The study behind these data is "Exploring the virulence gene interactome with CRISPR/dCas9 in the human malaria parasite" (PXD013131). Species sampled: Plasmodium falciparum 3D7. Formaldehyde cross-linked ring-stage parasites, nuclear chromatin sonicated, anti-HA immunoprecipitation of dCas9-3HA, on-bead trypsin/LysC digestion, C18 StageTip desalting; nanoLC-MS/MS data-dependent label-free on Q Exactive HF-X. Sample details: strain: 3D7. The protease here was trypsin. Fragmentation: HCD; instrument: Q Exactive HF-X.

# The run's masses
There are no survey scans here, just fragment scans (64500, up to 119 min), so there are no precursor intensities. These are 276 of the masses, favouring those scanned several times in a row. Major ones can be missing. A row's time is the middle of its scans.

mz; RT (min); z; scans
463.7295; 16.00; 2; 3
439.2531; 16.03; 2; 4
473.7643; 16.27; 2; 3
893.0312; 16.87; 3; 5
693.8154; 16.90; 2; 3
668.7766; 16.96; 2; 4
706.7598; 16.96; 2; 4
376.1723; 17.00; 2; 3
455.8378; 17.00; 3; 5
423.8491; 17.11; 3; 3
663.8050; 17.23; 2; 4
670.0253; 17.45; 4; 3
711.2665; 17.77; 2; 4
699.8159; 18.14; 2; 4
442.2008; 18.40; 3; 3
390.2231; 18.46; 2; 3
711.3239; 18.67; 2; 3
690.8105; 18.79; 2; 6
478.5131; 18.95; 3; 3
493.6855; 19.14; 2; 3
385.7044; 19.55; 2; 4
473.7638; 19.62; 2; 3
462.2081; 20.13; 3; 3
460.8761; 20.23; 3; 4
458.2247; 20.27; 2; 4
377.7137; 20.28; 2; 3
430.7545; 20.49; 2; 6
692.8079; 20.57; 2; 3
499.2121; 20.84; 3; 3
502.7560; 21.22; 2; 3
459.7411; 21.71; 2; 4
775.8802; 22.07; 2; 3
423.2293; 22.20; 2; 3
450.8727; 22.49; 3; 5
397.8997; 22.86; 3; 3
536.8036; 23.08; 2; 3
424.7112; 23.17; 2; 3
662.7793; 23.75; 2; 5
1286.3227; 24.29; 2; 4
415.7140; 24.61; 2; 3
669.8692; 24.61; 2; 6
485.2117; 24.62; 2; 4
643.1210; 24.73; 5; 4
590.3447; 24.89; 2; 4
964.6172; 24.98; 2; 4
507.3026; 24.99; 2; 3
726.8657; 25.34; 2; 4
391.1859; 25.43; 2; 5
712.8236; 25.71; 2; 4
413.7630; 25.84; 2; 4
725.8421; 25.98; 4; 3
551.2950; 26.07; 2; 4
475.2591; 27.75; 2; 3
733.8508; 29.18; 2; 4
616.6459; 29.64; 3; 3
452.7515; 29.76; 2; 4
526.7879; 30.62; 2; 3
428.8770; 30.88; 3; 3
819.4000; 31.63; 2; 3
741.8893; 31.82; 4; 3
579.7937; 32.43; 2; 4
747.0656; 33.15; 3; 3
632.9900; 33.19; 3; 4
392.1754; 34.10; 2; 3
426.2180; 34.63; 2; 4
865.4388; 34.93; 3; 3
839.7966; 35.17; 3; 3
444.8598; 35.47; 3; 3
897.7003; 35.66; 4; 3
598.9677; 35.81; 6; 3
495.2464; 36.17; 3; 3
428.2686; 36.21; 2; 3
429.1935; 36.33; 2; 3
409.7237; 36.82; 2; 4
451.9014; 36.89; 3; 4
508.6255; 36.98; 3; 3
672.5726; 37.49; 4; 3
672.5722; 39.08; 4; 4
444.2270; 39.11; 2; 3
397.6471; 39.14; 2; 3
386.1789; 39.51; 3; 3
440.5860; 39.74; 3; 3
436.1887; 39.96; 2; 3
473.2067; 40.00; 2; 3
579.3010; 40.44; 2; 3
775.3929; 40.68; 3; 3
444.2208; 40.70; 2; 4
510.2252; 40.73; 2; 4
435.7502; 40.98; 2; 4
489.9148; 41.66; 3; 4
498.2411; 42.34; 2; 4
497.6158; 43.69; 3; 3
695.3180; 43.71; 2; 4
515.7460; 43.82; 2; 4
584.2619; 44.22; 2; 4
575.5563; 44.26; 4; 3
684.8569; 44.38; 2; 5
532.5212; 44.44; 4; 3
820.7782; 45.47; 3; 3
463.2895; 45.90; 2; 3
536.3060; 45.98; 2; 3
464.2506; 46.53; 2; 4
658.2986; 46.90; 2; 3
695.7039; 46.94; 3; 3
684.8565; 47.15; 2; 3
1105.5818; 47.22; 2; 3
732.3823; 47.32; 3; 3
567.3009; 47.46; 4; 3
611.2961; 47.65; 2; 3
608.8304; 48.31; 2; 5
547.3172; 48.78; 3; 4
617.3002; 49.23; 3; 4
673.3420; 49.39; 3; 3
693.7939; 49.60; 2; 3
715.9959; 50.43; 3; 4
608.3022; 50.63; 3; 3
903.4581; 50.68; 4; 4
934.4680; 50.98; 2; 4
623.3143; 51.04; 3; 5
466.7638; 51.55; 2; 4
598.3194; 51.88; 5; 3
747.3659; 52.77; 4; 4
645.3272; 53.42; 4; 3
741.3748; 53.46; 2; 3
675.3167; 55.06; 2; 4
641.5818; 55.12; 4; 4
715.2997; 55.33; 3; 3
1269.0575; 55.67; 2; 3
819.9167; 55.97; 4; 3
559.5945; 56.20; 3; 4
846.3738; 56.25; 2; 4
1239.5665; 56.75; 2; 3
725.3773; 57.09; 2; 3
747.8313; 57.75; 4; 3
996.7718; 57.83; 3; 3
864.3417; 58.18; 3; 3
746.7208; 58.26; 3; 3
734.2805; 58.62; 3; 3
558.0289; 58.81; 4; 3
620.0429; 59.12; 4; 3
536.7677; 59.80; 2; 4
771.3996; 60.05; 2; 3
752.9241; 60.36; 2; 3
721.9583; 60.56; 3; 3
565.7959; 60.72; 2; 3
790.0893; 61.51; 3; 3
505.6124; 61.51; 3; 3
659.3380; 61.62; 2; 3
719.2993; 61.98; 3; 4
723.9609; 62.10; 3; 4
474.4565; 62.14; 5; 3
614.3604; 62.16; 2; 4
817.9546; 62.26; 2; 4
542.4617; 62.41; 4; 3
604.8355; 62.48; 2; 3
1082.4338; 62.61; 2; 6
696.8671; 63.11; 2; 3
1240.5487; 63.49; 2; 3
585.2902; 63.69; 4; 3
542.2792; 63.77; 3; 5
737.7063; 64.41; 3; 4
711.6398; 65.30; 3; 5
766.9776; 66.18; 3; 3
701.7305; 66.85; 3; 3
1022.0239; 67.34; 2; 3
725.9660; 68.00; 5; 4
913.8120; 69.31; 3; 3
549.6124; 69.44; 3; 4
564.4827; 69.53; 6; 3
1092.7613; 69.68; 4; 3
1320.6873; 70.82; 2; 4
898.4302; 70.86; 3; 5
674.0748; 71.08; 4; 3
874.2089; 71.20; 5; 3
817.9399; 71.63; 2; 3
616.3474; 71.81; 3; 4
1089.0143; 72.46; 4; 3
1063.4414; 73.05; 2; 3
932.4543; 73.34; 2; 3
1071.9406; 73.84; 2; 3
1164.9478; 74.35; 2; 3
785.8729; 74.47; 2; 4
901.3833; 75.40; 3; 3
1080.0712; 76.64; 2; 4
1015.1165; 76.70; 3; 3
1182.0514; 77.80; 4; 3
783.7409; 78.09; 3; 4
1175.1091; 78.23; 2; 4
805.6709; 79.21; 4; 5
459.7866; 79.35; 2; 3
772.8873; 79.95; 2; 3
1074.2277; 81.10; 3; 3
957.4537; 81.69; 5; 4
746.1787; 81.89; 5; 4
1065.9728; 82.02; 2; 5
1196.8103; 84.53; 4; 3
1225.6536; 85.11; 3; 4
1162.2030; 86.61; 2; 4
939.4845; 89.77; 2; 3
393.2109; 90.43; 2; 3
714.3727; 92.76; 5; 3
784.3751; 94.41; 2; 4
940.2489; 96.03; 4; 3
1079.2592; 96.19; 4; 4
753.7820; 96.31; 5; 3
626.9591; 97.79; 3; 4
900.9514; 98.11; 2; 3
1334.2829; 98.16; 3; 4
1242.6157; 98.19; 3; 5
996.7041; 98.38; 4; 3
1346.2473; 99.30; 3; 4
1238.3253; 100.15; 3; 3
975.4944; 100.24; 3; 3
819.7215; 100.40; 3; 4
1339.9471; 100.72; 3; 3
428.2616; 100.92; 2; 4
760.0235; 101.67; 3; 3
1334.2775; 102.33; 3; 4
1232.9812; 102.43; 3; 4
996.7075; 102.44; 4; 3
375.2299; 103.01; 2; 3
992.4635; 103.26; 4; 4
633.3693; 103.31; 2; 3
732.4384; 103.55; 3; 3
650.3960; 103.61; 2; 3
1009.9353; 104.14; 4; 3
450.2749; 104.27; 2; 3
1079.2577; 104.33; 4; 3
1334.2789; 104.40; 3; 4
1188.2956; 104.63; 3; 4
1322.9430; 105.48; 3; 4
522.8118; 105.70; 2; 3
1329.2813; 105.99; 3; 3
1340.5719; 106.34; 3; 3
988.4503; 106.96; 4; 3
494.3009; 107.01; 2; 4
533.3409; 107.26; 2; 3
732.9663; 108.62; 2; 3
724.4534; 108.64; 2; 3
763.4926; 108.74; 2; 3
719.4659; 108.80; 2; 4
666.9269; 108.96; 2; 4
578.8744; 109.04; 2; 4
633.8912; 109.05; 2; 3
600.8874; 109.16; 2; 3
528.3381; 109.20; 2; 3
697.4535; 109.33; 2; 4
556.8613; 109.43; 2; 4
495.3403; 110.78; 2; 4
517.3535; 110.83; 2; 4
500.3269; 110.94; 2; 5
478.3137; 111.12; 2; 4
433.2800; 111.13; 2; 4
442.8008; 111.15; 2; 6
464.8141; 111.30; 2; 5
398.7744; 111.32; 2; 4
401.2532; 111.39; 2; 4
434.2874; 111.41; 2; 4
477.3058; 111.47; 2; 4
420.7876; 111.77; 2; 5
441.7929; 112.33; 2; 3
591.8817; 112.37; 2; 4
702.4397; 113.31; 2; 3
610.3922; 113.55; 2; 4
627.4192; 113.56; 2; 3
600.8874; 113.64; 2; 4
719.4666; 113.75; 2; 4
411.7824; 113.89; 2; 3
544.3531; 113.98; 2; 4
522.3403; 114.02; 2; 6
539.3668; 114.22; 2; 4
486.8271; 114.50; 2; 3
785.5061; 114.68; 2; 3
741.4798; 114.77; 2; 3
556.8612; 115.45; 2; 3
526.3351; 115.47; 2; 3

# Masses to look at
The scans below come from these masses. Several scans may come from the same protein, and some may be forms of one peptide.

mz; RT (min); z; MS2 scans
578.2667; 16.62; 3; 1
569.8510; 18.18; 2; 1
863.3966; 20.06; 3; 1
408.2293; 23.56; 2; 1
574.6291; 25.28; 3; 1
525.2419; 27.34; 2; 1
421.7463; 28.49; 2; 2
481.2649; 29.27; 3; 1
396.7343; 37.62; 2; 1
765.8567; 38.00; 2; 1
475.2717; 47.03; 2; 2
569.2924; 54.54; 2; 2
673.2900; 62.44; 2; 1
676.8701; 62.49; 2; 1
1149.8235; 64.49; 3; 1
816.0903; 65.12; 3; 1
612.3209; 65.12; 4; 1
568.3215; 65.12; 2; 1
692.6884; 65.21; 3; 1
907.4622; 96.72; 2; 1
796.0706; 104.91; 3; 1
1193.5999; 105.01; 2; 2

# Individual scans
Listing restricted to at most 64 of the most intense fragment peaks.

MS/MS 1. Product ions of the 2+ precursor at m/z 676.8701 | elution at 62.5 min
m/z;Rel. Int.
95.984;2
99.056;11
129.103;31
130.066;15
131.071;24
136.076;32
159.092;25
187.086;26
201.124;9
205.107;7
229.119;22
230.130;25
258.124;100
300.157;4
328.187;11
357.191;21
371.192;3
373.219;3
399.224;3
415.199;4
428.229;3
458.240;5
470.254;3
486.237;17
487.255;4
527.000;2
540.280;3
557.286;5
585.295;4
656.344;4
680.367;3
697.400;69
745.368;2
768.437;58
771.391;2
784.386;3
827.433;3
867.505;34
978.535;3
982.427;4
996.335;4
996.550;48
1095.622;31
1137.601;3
Marked peaks:
258.124: b2
697.400: y6
768.437: y7
996.550: y9
867.505: y8
1095.622: y10
159.092: W immonium
230.130: a2
229.119: VE internal
357.191: b3
486.237: b4
328.187: VEV internal
201.124: VE-CO internal
458.240: a4
487.255: y4
585.295: b5
415.199: WVE internal
300.157: EVA internal
656.344: b6
373.219: y3
399.224: VEVA internal
680.367: y6-NH3
978.535: y9-H2O
Candidate sequences:
  AWVEVAPLNTPR | 0.99
From: Kelch protein K13 (PF3D7_1343700, Q8IDQ2)

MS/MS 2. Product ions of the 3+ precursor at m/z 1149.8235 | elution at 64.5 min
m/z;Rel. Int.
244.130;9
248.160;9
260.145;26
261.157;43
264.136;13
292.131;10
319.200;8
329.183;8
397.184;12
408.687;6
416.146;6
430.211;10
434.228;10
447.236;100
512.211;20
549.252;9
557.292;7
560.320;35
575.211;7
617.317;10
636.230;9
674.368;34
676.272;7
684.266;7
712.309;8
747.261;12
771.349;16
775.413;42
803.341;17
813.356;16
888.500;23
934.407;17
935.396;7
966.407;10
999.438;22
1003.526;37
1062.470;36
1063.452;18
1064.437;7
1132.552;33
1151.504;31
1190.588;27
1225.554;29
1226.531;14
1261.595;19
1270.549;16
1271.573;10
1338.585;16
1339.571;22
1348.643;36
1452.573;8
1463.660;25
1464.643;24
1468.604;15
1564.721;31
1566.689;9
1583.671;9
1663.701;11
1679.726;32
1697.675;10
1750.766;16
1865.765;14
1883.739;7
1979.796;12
Marked peaks:
447.236: y3
261.157: y2
775.413: y6
1003.526: y8
1348.643: y11
1062.470: b9
560.320: y4
674.368: y5
1132.552: y9
1679.726: y14
1564.721: y13
1225.554: b10
260.145: b2
1463.660: y12
888.500: y7
1339.571: b11
512.211: PNAND internal
1261.595: y10
1063.452: y27+++
934.407: b8
771.349: b7
1750.766: y15
1468.604: b12
1865.765: b16-H2O
264.136: YQ-CO internal
397.184: PNAN internal
430.211: y3-NH3
1697.675: b14
292.131: YQ internal
244.130: y2-NH3
329.183: LTN internal
1883.739: b16
Candidate sequences:
  MKPNANDYQYNENDADTDSEEDLTNIWNK | 0.99
From: Transmembrane emp24 domain-containing protein, putative (PF3D7_0422100, Q8IFP5)

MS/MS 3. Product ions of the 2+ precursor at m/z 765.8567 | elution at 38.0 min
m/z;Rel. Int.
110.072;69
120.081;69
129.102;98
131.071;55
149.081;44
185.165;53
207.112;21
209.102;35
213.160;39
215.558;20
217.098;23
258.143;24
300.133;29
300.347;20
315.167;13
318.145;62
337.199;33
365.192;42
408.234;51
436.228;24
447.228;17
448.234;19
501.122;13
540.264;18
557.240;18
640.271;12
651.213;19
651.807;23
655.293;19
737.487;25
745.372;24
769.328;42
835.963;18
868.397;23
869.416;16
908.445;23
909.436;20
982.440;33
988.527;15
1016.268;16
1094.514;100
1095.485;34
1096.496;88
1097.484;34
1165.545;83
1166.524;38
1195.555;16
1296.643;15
Marked peaks:
129.102: y1-H2O
1096.496: y9
120.081: F immonium
318.145: b3-H2O
769.328: y6
982.440: y8
258.143: y2-H2O
868.397: y7
217.098: b2-H2O
207.112: a2
655.293: y5
540.264: y4
1195.555: y10
315.167: TVN internal
Candidate sequences:
  FSTVNNVNDTYEK | 0.99
From: Kelch protein K13 (PF3D7_1343700, Q8IDQ2)

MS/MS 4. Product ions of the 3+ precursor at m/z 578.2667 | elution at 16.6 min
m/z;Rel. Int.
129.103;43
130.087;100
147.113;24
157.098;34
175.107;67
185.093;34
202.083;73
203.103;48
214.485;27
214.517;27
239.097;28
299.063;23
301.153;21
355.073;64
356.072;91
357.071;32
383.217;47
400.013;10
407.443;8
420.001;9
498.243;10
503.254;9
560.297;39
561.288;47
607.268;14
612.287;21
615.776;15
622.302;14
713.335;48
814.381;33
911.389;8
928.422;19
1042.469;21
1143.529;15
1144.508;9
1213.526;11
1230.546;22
Marked peaks:
175.107: a2
203.103: b2
713.335: y6
383.217: y3
185.093: b2-H2O
814.381: y7
1230.546: y11
1042.469: y9
301.153: SNV internal
612.287: y5
928.422: y8
615.776: y11++
1143.529: y10
607.268: y11-NH3++
1213.526: y11-NH3
498.243: y4
503.254: b5
911.389: y8-NH3
Candidate sequences:
  TTSNVSTNNTTNDHAR | 0.99
From: Uncharacterized protein (PF3D7_1115800, Q8IIK7)

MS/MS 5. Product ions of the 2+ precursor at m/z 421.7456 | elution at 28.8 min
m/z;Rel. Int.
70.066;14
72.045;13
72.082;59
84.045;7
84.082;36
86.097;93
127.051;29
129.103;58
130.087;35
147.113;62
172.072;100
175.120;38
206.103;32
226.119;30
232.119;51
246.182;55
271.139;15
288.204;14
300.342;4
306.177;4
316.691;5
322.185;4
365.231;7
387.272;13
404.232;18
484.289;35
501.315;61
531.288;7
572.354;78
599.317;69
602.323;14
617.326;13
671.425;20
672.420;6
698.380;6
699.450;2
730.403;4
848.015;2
Marked peaks:
172.072: b2
86.097: L/I immonium
572.354: y5
501.315: y4
72.082: V immonium
175.120: y1
484.289: y4-NH3
671.425: y6
271.139: b3
288.204: y2
387.272: y3
Candidate sequences:
  GNVANVIR | 0.99
From: ADP/ATP translocase (PF3D7_1037300, Q8IJ34)

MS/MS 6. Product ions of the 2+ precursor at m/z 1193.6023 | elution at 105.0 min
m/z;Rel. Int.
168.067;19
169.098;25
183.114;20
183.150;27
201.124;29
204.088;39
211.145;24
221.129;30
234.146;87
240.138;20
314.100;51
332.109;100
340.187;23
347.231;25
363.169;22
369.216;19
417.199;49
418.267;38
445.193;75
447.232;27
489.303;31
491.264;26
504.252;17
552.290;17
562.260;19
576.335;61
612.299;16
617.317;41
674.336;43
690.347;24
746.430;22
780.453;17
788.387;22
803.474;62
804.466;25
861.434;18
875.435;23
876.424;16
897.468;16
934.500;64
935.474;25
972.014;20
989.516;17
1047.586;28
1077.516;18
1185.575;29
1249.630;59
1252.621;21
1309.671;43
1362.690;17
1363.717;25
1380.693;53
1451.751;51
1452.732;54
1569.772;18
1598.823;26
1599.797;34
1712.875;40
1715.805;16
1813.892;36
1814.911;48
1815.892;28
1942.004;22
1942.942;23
Marked peaks:
332.109: b3
234.146: y2
445.193: b4
934.500: y10
803.474: y9
576.335: y6
1380.693: y14
1451.751: y15
314.100: b3-H2O
417.199: a4
1309.671: y13
674.336: b6
1712.875: y17
418.267: y4
1813.892: y18
489.303: y5
201.124: IS internal
1047.586: y11
1598.823: y16
491.264: KTNF internal
347.231: y3
788.387: b7
746.430: y8
1942.004: y19
183.114: IS-H2O internal
1077.516: b10
1362.690: y14-H2O
Candidate sequences:
  (+42.01)-SSDIKTNFAADFLMGGISAAISK | 0.99
From: ADP/ATP translocase (PF3D7_1037300, Q8IJ34)

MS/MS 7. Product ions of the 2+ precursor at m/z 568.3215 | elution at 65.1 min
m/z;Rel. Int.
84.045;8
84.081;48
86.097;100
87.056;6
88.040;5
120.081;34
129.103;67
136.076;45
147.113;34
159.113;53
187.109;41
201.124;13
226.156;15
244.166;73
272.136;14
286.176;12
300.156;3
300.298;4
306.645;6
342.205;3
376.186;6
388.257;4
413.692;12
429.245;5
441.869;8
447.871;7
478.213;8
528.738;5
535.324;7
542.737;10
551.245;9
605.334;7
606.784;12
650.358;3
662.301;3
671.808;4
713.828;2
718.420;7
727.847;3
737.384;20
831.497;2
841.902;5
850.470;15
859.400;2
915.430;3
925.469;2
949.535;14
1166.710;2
Marked peaks:
86.097: L/I immonium
129.103: y1-H2O
159.113: a2
84.081: K-NH3 immonium
187.109: b2
120.081: F immonium
147.113: y1
737.384: y7
850.470: y8
949.535: y9
201.124: y2-NH3
286.176: b3
535.324: y5
88.040: D immonium
388.257: y4
650.358: y6
Candidate sequences:
  SVVLSDFGLAK | 0.99
From: Serine/threonine protein kinase, putative (PF3D7_1450000, Q8IKX5)

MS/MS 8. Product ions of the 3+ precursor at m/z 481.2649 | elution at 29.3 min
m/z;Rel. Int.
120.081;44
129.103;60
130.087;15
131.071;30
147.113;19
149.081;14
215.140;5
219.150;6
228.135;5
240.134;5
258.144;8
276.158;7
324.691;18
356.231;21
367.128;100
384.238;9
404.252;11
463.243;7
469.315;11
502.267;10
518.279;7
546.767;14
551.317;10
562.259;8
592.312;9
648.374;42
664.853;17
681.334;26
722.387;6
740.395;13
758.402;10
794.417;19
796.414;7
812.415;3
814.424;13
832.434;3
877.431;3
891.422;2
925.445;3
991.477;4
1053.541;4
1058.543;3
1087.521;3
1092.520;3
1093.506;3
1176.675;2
Marked peaks:
129.103: y1-H2O
120.081: F immonium
648.374: y5
794.417: b7
147.113: y1
324.691: y5++
664.853: y11++
130.087: y1-NH3
404.252: y3
551.317: y4
502.267: PFKE internal
384.238: b3
258.144: y2-H2O
276.158: y2
228.135: b2
Candidate sequences:
  LNRPPTDPFKEK | 0.99
From: Uncharacterized protein (PF3D7_1115800, Q8IIK7)

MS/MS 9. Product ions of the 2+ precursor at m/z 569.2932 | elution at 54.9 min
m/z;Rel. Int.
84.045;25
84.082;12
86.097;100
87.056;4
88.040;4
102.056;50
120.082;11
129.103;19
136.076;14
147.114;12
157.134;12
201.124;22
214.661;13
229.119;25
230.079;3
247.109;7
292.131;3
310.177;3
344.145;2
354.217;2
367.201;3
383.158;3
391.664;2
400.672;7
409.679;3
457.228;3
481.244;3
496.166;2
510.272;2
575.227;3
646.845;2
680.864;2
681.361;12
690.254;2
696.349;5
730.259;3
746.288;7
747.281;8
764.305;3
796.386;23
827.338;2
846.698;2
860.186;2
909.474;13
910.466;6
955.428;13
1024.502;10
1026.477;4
Marked peaks:
86.097: L/I immonium
229.119: b2
796.386: y7
201.124: a2
129.103: y1-H2O
136.076: Y immonium
909.474: y8
681.361: y6
84.082: K-NH3 immonium
147.114: y1
1024.502: y9
88.040: D immonium
87.056: N immonium
367.201: y3
457.228: b4
481.244: y4
310.177: y2
344.145: DID internal
Candidate sequences:
  LDIDISNGYK | 0.99
From: Kelch protein K13 (PF3D7_1343700, Q8IDQ2)

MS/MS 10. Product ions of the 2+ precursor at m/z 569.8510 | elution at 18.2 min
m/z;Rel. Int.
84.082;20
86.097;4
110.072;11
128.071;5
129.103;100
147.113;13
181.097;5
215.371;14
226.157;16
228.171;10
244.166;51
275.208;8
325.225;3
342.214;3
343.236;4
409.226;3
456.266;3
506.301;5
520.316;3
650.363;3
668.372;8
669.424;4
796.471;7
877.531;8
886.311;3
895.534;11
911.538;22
Marked peaks:
129.103: y1-H2O
244.166: y2
911.538: y8
84.082: K-NH3 immonium
226.157: y2-H2O
147.113: y1
895.534: b8
228.171: b2
877.531: b8-H2O
668.372: b6
796.471: b7
669.424: y6
343.236: y3
342.214: b3
650.363: b6-H2O
520.316: y9++
325.225: y3-H2O
456.266: y8++
Candidate sequences:
  VKNQTPKVPK | 0.99
From: Small ribosomal subunit protein eS30 (RPS30, O96269)

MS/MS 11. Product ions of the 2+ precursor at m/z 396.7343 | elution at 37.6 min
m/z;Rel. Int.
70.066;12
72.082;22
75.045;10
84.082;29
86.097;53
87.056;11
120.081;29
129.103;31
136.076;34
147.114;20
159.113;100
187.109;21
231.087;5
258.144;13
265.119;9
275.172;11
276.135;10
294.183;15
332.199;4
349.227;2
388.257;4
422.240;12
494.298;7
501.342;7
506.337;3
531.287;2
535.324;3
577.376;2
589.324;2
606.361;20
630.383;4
Marked peaks:
159.113: a2
86.097: L/I immonium
129.103: y1-H2O
120.081: F immonium
84.082: K-NH3 immonium
72.082: V immonium
187.109: b2
606.361: y5
147.114: y1
258.144: b3
422.240: y3
275.172: y2
276.135: FQ internal
332.199: ALF internal
535.324: y4
Candidate sequences:
  SVALFQK | 0.99
From: Serine/threonine-protein phosphatase (PF3D7_1423300, Q8ILL9)

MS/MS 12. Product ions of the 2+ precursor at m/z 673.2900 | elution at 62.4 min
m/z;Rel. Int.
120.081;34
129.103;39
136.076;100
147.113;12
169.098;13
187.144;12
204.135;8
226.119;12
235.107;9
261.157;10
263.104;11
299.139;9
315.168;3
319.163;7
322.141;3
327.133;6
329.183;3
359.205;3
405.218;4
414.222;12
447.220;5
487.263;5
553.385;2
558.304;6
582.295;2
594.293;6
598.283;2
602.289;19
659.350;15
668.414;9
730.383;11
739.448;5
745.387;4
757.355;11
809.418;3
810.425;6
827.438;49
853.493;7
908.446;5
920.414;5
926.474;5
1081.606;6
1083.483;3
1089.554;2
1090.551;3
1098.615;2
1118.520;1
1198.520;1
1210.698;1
Marked peaks:
136.076: Y immonium
129.103: y1-H2O
120.081: F immonium
147.113: y1
757.355: y6
263.104: b2
235.107: a2
299.139: YY-CO internal
204.135: y2
594.293: y5
327.133: YY internal
447.220: y4
920.414: y7
315.168: y3-H2O
1083.483: y8
1198.520: y9
Candidate sequences:
  FDYYYFNEGK | 0.99
From: Mitochondrial-processing peptidase subunit alpha, putative (PF3D7_0523100, Q8I3N3)

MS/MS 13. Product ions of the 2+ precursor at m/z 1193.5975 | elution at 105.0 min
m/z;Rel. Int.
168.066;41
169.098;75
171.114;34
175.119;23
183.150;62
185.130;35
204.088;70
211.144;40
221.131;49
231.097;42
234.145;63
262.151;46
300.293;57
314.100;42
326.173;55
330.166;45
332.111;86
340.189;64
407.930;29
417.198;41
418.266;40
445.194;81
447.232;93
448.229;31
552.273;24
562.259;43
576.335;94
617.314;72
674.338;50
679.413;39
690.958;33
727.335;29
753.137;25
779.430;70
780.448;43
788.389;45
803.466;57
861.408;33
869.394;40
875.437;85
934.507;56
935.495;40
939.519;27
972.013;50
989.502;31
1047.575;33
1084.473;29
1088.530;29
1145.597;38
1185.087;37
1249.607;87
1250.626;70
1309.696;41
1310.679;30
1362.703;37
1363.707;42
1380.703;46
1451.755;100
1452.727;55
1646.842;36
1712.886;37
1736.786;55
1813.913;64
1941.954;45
Same precursor as scan 6 and at about the same time. Shared peaks include that scan's y9, y10, y11, y13, y14, y15, y17 and y18.
Marked peaks:
1451.755: y15
576.335: y6
332.111: b3
445.194: b4
1813.913: y18
234.145: y2
803.466: y9
934.507: y10
1452.727: b13
674.338: b6
1380.703: y14
788.389: b7
314.100: b3-H2O
1363.707: y14-NH3
417.198: a4
1309.696: y13
418.266: y4
1185.087: precursor-NH3++
1362.703: y14-H2O
1712.886: y17
1047.575: y11
Candidate sequences:
  (+42.01)-SSDIKTNFAADFLMGGISAAISK | 0.99
From: ADP/ATP translocase (PF3D7_1037300, Q8IJ34)

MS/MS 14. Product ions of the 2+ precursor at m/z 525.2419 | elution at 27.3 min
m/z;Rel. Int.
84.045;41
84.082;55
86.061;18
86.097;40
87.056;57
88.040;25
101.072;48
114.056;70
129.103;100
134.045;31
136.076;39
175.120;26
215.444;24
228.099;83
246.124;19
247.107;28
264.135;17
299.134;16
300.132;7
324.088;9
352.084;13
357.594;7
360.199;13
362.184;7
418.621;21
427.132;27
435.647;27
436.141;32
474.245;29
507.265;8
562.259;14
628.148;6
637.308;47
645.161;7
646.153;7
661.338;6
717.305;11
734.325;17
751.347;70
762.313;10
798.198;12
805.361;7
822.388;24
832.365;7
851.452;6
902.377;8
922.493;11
Marked peaks:
228.099: b2
114.056: b1
751.347: y6
87.056: N immonium
637.308: y5
136.076: Y immonium
474.245: y4
175.120: y1
822.388: y7
86.061: a1
734.325: y6-NH3
299.134: b3
360.199: y3
805.361: y7-NH3
300.132: NAN internal
Candidate sequences:
  (+42.01)-ANANYNNAR | 0.99
From: Uncharacterized protein (PF3D7_1115800, Q8IIK7)

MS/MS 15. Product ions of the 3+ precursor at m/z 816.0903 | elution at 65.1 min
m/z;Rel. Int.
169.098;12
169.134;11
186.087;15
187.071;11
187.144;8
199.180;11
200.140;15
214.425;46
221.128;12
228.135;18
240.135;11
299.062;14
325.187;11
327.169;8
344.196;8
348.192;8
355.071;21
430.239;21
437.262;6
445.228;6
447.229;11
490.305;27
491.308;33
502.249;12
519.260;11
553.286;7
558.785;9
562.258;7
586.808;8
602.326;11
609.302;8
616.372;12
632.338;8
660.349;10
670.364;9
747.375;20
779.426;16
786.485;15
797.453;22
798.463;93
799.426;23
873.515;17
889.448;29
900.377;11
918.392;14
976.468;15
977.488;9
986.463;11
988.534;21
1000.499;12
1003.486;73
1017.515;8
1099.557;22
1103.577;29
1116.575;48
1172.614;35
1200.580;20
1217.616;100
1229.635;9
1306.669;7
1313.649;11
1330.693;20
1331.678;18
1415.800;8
Marked peaks:
1217.616: y11
1003.486: b9
1116.575: b10
889.448: b8
1103.577: y10
1099.557: b10-NH3
988.534: y9
747.375: b6
1200.580: y11-NH3
1330.693: y12
228.135: NL internal
873.515: y8
779.426: y14++
186.087: AN internal
786.485: y7
200.140: NL-CO internal
502.249: b9++
616.372: y5
519.260: b4
187.071: DA internal
240.135: b2-H2O
1313.649: y12-NH3
986.463: b9-NH3
1229.635: b11
558.785: b10++
609.302: y11++
344.196: a3
632.338: b5
445.228: b8++
437.262: y8++
Candidate sequences:
  KENFLDAANLINDDSGLNNLKK | 0.50
  KENFLDAANLLNDDSGLNNLKK | 0.50
From: Kelch protein K13 (PF3D7_1343700, Q8IDQ2)

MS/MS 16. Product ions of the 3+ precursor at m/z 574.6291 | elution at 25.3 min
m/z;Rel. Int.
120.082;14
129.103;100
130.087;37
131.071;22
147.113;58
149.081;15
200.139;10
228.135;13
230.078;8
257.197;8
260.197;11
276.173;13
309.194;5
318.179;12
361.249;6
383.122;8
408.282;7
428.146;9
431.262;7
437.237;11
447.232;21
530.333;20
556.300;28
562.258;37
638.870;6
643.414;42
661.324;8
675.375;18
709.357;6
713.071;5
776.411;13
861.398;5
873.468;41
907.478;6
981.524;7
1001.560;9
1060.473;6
Marked peaks:
129.103: y1-H2O
147.113: y1
873.468: y9
130.087: y1-NH3
675.375: y7
120.082: F immonium
776.411: y8
437.237: y9++
260.197: y2
428.146: b4-H2O
1001.560: y10
638.870: y12++
361.249: y3
Candidate sequences:
  ESDNFKKPTGGEATIK | 0.99
From: Uncharacterized protein (PF3D7_1115800, Q8IIK7)

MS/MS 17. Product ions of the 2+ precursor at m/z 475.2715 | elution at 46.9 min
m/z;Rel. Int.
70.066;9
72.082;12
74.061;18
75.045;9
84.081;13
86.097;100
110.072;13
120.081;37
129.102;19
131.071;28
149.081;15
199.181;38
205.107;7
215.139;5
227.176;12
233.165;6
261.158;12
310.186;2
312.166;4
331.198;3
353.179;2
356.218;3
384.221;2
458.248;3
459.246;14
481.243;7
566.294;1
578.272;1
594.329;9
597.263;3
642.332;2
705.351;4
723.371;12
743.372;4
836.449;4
Marked peaks:
86.097: L/I immonium
199.181: a2
129.102: y1-H2O
84.081: K-NH3 immonium
723.371: y6
227.176: b2
261.158: y2
594.329: y5
481.243: y4
836.449: y7
356.218: b3
353.179: y6-H2O++
Candidate sequences:
  LLELGYNK | 0.99
From: Leucine-rich repeat protein (PF3D7_1032800, C6S3E1)

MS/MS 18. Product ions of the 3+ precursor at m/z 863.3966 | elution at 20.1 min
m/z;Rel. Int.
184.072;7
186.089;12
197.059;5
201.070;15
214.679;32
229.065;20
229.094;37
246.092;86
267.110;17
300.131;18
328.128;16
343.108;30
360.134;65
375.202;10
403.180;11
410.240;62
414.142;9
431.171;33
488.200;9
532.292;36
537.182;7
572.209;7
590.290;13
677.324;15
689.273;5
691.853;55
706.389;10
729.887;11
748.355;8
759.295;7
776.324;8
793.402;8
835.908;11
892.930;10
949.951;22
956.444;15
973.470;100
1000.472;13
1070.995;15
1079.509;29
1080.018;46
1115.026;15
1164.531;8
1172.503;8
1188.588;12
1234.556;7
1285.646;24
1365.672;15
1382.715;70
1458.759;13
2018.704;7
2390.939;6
Marked peaks:
973.470: y9
246.092: b2
1382.715: y13
360.134: b3
410.240: PPSK internal
691.853: y13++
1080.018: y21++ iso1
229.094: NN internal
431.171: b4
343.108: b3-NH3
1079.509: y21++
1285.646: y12
949.951: y18++
229.065: b2-NH3
300.131: NNA internal
677.324: y6
1070.995: y21-NH3++
1115.026: y22++
956.444: b19++
1365.672: y13-NH3
1000.472: y19++
590.290: y5
186.089: NA internal
1188.588: y11
835.908: y16++
892.930: y17++
375.202: y3
488.200: b5
414.142: b4-NH3
748.355: y7
1164.531: b23++
572.209: b6-NH3
Candidate sequences:
  MNNAGTTNNSSNPPSKPQASTNNNK | 0.99
From: Uncharacterized protein (PF3D7_1115800, Q8IIK7)

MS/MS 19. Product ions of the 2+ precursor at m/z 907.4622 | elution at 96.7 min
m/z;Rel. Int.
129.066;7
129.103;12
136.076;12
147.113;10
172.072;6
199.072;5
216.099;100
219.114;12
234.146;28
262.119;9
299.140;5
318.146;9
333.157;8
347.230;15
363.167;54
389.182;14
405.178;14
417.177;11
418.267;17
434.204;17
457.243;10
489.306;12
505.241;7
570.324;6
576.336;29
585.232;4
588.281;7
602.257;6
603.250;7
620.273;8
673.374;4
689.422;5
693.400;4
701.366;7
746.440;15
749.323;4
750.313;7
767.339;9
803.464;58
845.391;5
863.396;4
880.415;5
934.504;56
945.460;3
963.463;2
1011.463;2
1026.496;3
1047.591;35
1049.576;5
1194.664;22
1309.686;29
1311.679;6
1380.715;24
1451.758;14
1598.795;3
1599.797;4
Compared with scan 13, this peptide measures about 572.27 Da lighter. Shared peaks include scan 13's y4, y6, y9, y10, y11, y13, y14 and y15.
Marked peaks:
216.099: b2
803.464: y9
934.504: y10
363.167: b3
1047.591: y11
1309.686: y13
576.336: y6
234.146: y2
1380.715: y14
1194.664: y12
418.267: y4
434.204: b4
746.440: y8
347.230: y3
1451.758: y15
405.178: FAAD internal
489.306: y5
219.114: FA internal
129.103: y1-H2O
417.177: b4-NH3
147.113: y1
767.339: b7
262.119: NF internal
333.157: NFA internal
620.273: b6
505.241: b5
750.313: b7-NH3
602.257: b6-H2O
199.072: b2-NH3
689.422: y7
880.415: b8
863.396: b8-NH3
749.323: b7-H2O
1011.463: b9
Candidate sequences:
  TNFAADFLMGGISAAISK | 0.99
From: ADP/ATP translocase (PF3D7_1037300, Q8IJ34)

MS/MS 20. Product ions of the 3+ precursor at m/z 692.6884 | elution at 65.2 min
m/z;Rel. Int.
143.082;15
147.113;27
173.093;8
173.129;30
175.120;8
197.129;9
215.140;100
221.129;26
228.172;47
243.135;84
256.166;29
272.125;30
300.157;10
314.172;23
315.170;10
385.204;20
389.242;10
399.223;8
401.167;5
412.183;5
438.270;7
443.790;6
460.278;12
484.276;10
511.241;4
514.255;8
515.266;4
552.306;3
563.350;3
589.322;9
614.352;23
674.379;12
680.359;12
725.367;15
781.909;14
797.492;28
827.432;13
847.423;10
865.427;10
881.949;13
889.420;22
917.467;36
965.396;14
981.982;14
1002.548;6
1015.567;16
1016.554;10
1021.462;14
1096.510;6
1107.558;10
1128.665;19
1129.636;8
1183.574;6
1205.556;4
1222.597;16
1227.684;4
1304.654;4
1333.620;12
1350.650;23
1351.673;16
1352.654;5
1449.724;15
Marked peaks:
215.140: a2
243.135: b2
917.467: y16++
272.125: EAA internal
147.113: y1
1350.650: y11
314.172: b3
1222.597: y10
1449.724: y12
143.082: AA internal
725.367: y12++
781.909: y13++
981.982: y17++
881.949: y15++
1333.620: y11-NH3
460.278: y4
389.242: y3
847.423: y7-H2O
865.427: y7
589.322: y5
514.255: b5
401.167: EAAE internal
Candidate sequences:
  IEAAELVQDNKFEEALEK | 0.99
From: Hsc70-interacting protein (PF3D7_0527500, Q8I3J0)

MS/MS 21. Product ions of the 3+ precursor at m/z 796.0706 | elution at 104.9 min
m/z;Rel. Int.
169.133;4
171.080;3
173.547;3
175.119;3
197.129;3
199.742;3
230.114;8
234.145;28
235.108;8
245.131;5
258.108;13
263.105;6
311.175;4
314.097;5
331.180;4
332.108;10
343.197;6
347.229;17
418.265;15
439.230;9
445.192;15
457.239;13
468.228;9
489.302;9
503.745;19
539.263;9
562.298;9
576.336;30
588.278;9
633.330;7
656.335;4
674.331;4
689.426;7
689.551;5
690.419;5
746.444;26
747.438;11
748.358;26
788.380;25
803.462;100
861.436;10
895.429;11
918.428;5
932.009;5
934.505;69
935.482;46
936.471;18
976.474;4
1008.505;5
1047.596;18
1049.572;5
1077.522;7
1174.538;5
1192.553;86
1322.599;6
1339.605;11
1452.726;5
Same neutral mass as scan 6, at another charge and at about the same time. The peaks in common include that scan's y3, y4, y5, y6, y8, y9, y10 and y11.
Marked peaks:
803.462: y9
1192.553: b11
934.505: y10
576.336: y6
234.145: y2
746.444: y8
788.380: b7
503.745: b9++
1047.596: y11
347.229: y3
418.265: y4
445.192: b4
258.108: AAD internal
1339.605: b12
332.108: b3
489.302: y5
468.228: b8++
539.263: b10++
235.108: DF-CO internal
230.114: SAA internal
1077.522: b10
689.426: y7
343.197: ISAA internal
1322.599: b12-NH3
263.105: DF internal
918.428: b8-NH3
1452.726: b13
1174.538: b11-H2O
245.131: LM internal
314.097: b3-H2O
976.474: b19-NH3++
656.335: b6-H2O
674.331: b6
Candidate sequences:
  (+42.01)-SSDIKTNFAADFLMGGISAAISK | 0.99
From: ADP/ATP translocase (PF3D7_1037300, Q8IJ34)

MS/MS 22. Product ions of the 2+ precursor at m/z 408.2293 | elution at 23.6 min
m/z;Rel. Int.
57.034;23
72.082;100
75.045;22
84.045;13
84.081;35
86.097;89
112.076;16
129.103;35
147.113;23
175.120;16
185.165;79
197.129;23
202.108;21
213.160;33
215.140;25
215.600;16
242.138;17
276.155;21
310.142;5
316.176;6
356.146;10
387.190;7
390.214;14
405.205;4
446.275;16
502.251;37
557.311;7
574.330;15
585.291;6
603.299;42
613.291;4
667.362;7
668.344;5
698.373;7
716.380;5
Marked peaks:
72.082: V immonium
86.097: L/I immonium
185.165: a2
603.299: y5
502.251: y4
129.103: y1-H2O
84.081: K-NH3 immonium
213.160: b2
215.140: LT internal
197.129: LT-H2O internal
147.113: y1
276.155: y2
84.045: E-H2O immonium
356.146: PEE internal
387.190: y3-H2O
698.373: y6-H2O
585.291: y5-H2O
716.380: y6
Candidate sequences:
  VLTPEEK | 0.99
From: Uncharacterized protein (PF3D7_1115800, Q8IIK7)

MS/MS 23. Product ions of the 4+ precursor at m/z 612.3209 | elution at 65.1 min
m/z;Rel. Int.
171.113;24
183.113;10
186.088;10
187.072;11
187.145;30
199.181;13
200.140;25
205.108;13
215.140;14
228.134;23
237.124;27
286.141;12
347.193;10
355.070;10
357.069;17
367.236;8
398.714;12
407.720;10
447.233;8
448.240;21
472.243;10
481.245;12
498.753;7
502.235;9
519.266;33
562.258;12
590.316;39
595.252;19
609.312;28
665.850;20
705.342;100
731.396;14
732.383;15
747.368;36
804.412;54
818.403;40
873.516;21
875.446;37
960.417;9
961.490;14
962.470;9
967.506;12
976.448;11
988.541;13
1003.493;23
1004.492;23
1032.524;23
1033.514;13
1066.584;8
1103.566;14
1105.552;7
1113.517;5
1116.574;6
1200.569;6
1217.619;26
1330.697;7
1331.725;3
Marked peaks:
818.403: b7
747.368: b6
519.266: b4
609.312: y11++
1217.619: y11
1003.493: b9
873.516: y8
665.850: y12++
1103.566: y10
988.541: y9
502.235: b4-NH3
1330.697: y12
1200.569: y11-NH3
1116.574: b10
Candidate sequences:
  KENFLDAANLINDDSGLNNLKK | 0.45
  KENFLDAANLLNDDSGLNNLKK | 0.45
From: Kelch protein K13 (PF3D7_1343700, Q8IDQ2)
Looks chimeric with: TLKGETTTEAVDAATAEK/3 at m/z 612.65, with b2 215.140, y3 347.193, y4 448.240, y6 590.316, y7 705.342, b7 731.396, y8 804.412, y9 875.446, b9 961.490, y10 1004.492, b10 1032.524

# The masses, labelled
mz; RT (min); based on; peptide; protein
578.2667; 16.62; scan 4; TTSNVSTNNTTNDHAR; Uncharacterized protein (Q8IIK7)
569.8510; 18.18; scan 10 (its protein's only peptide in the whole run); VKNQTPKVPK; RPS30 (rests on one peptide)
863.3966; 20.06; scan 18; MNNAGTTNNSSNPPSKPQASTNNNK; Uncharacterized protein (Q8IIK7)
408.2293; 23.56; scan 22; VLTPEEK; Uncharacterized protein (Q8IIK7)
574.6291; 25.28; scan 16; ESDNFKKPTGGEATIK; Uncharacterized protein (Q8IIK7)
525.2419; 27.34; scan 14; (+42.01)-ANANYNNAR; Uncharacterized protein (Q8IIK7)
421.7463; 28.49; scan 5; GNVANVIR; ADP/ATP translocase (Q8IJ34)
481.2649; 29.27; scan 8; LNRPPTDPFKEK; Uncharacterized protein (Q8IIK7)
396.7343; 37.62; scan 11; SVALFQK; Serine/threonine-protein phosphatase (Q8ILL9)
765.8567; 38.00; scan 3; FSTVNNVNDTYEK; Kelch protein K13 (Q8IDQ2)
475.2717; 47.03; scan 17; LLELGYNK; Leucine-rich repeat protein (C6S3E1)
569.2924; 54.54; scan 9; LDIDISNGYK; Kelch protein K13 (Q8IDQ2)
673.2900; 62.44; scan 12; FDYYYFNEGK; Mitochondrial-processing peptidase subunit alpha, putative (Q8I3N3)
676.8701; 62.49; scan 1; AWVEVAPLNTPR; Kelch protein K13 (Q8IDQ2)
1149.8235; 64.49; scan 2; MKPNANDYQYNENDADTDSEEDLTNIWNK; Transmembrane emp24 domain-containing protein, putative (Q8IFP5)
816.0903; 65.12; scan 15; KENFLDAANLINDDSGLNNLKK (I or L uncertain); Kelch protein K13 (Q8IDQ2)
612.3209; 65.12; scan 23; KENFLDAANLINDDSGLNNLKK (I or L uncertain); Kelch protein K13 (Q8IDQ2)
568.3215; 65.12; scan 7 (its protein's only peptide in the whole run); SVVLSDFGLAK; Serine/threonine protein kinase, putative (Q8IKX5) (rests on one peptide)
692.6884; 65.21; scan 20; IEAAELVQDNKFEEALEK; Hsc70-interacting protein (Q8I3J0)
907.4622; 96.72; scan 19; TNFAADFLMGGISAAISK; ADP/ATP translocase (Q8IJ34)
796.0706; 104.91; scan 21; (+42.01)-SSDIKTNFAADFLMGGISAAISK; ADP/ATP translocase (Q8IJ34)
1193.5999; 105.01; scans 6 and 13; (+42.01)-SSDIKTNFAADFLMGGISAAISK; ADP/ATP translocase (Q8IJ34)

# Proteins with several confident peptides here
- Scans 1, 3, 9, 15 and 23: 4 peptides of Kelch protein K13 (PF3D7_1343700, Q8IDQ2). These scans cover residues 168-202, 280-289 and 564-575 of its 726 residues.
- Scans 4, 8, 14, 16, 18 and 22: 6 peptides of Uncharacterized protein (PF3D7_1115800, Q8IIK7). These scans cover residues 2-10, 115-139, 147-178, 193-199 and 202-213 of its 304 residues.
- Scans 5, 6, 13, 19 and 21: 3 peptides of ADP/ATP translocase (PF3D7_1037300, Q8IJ34). These scans cover residues 2-24 and 76-83 of its 301 residues.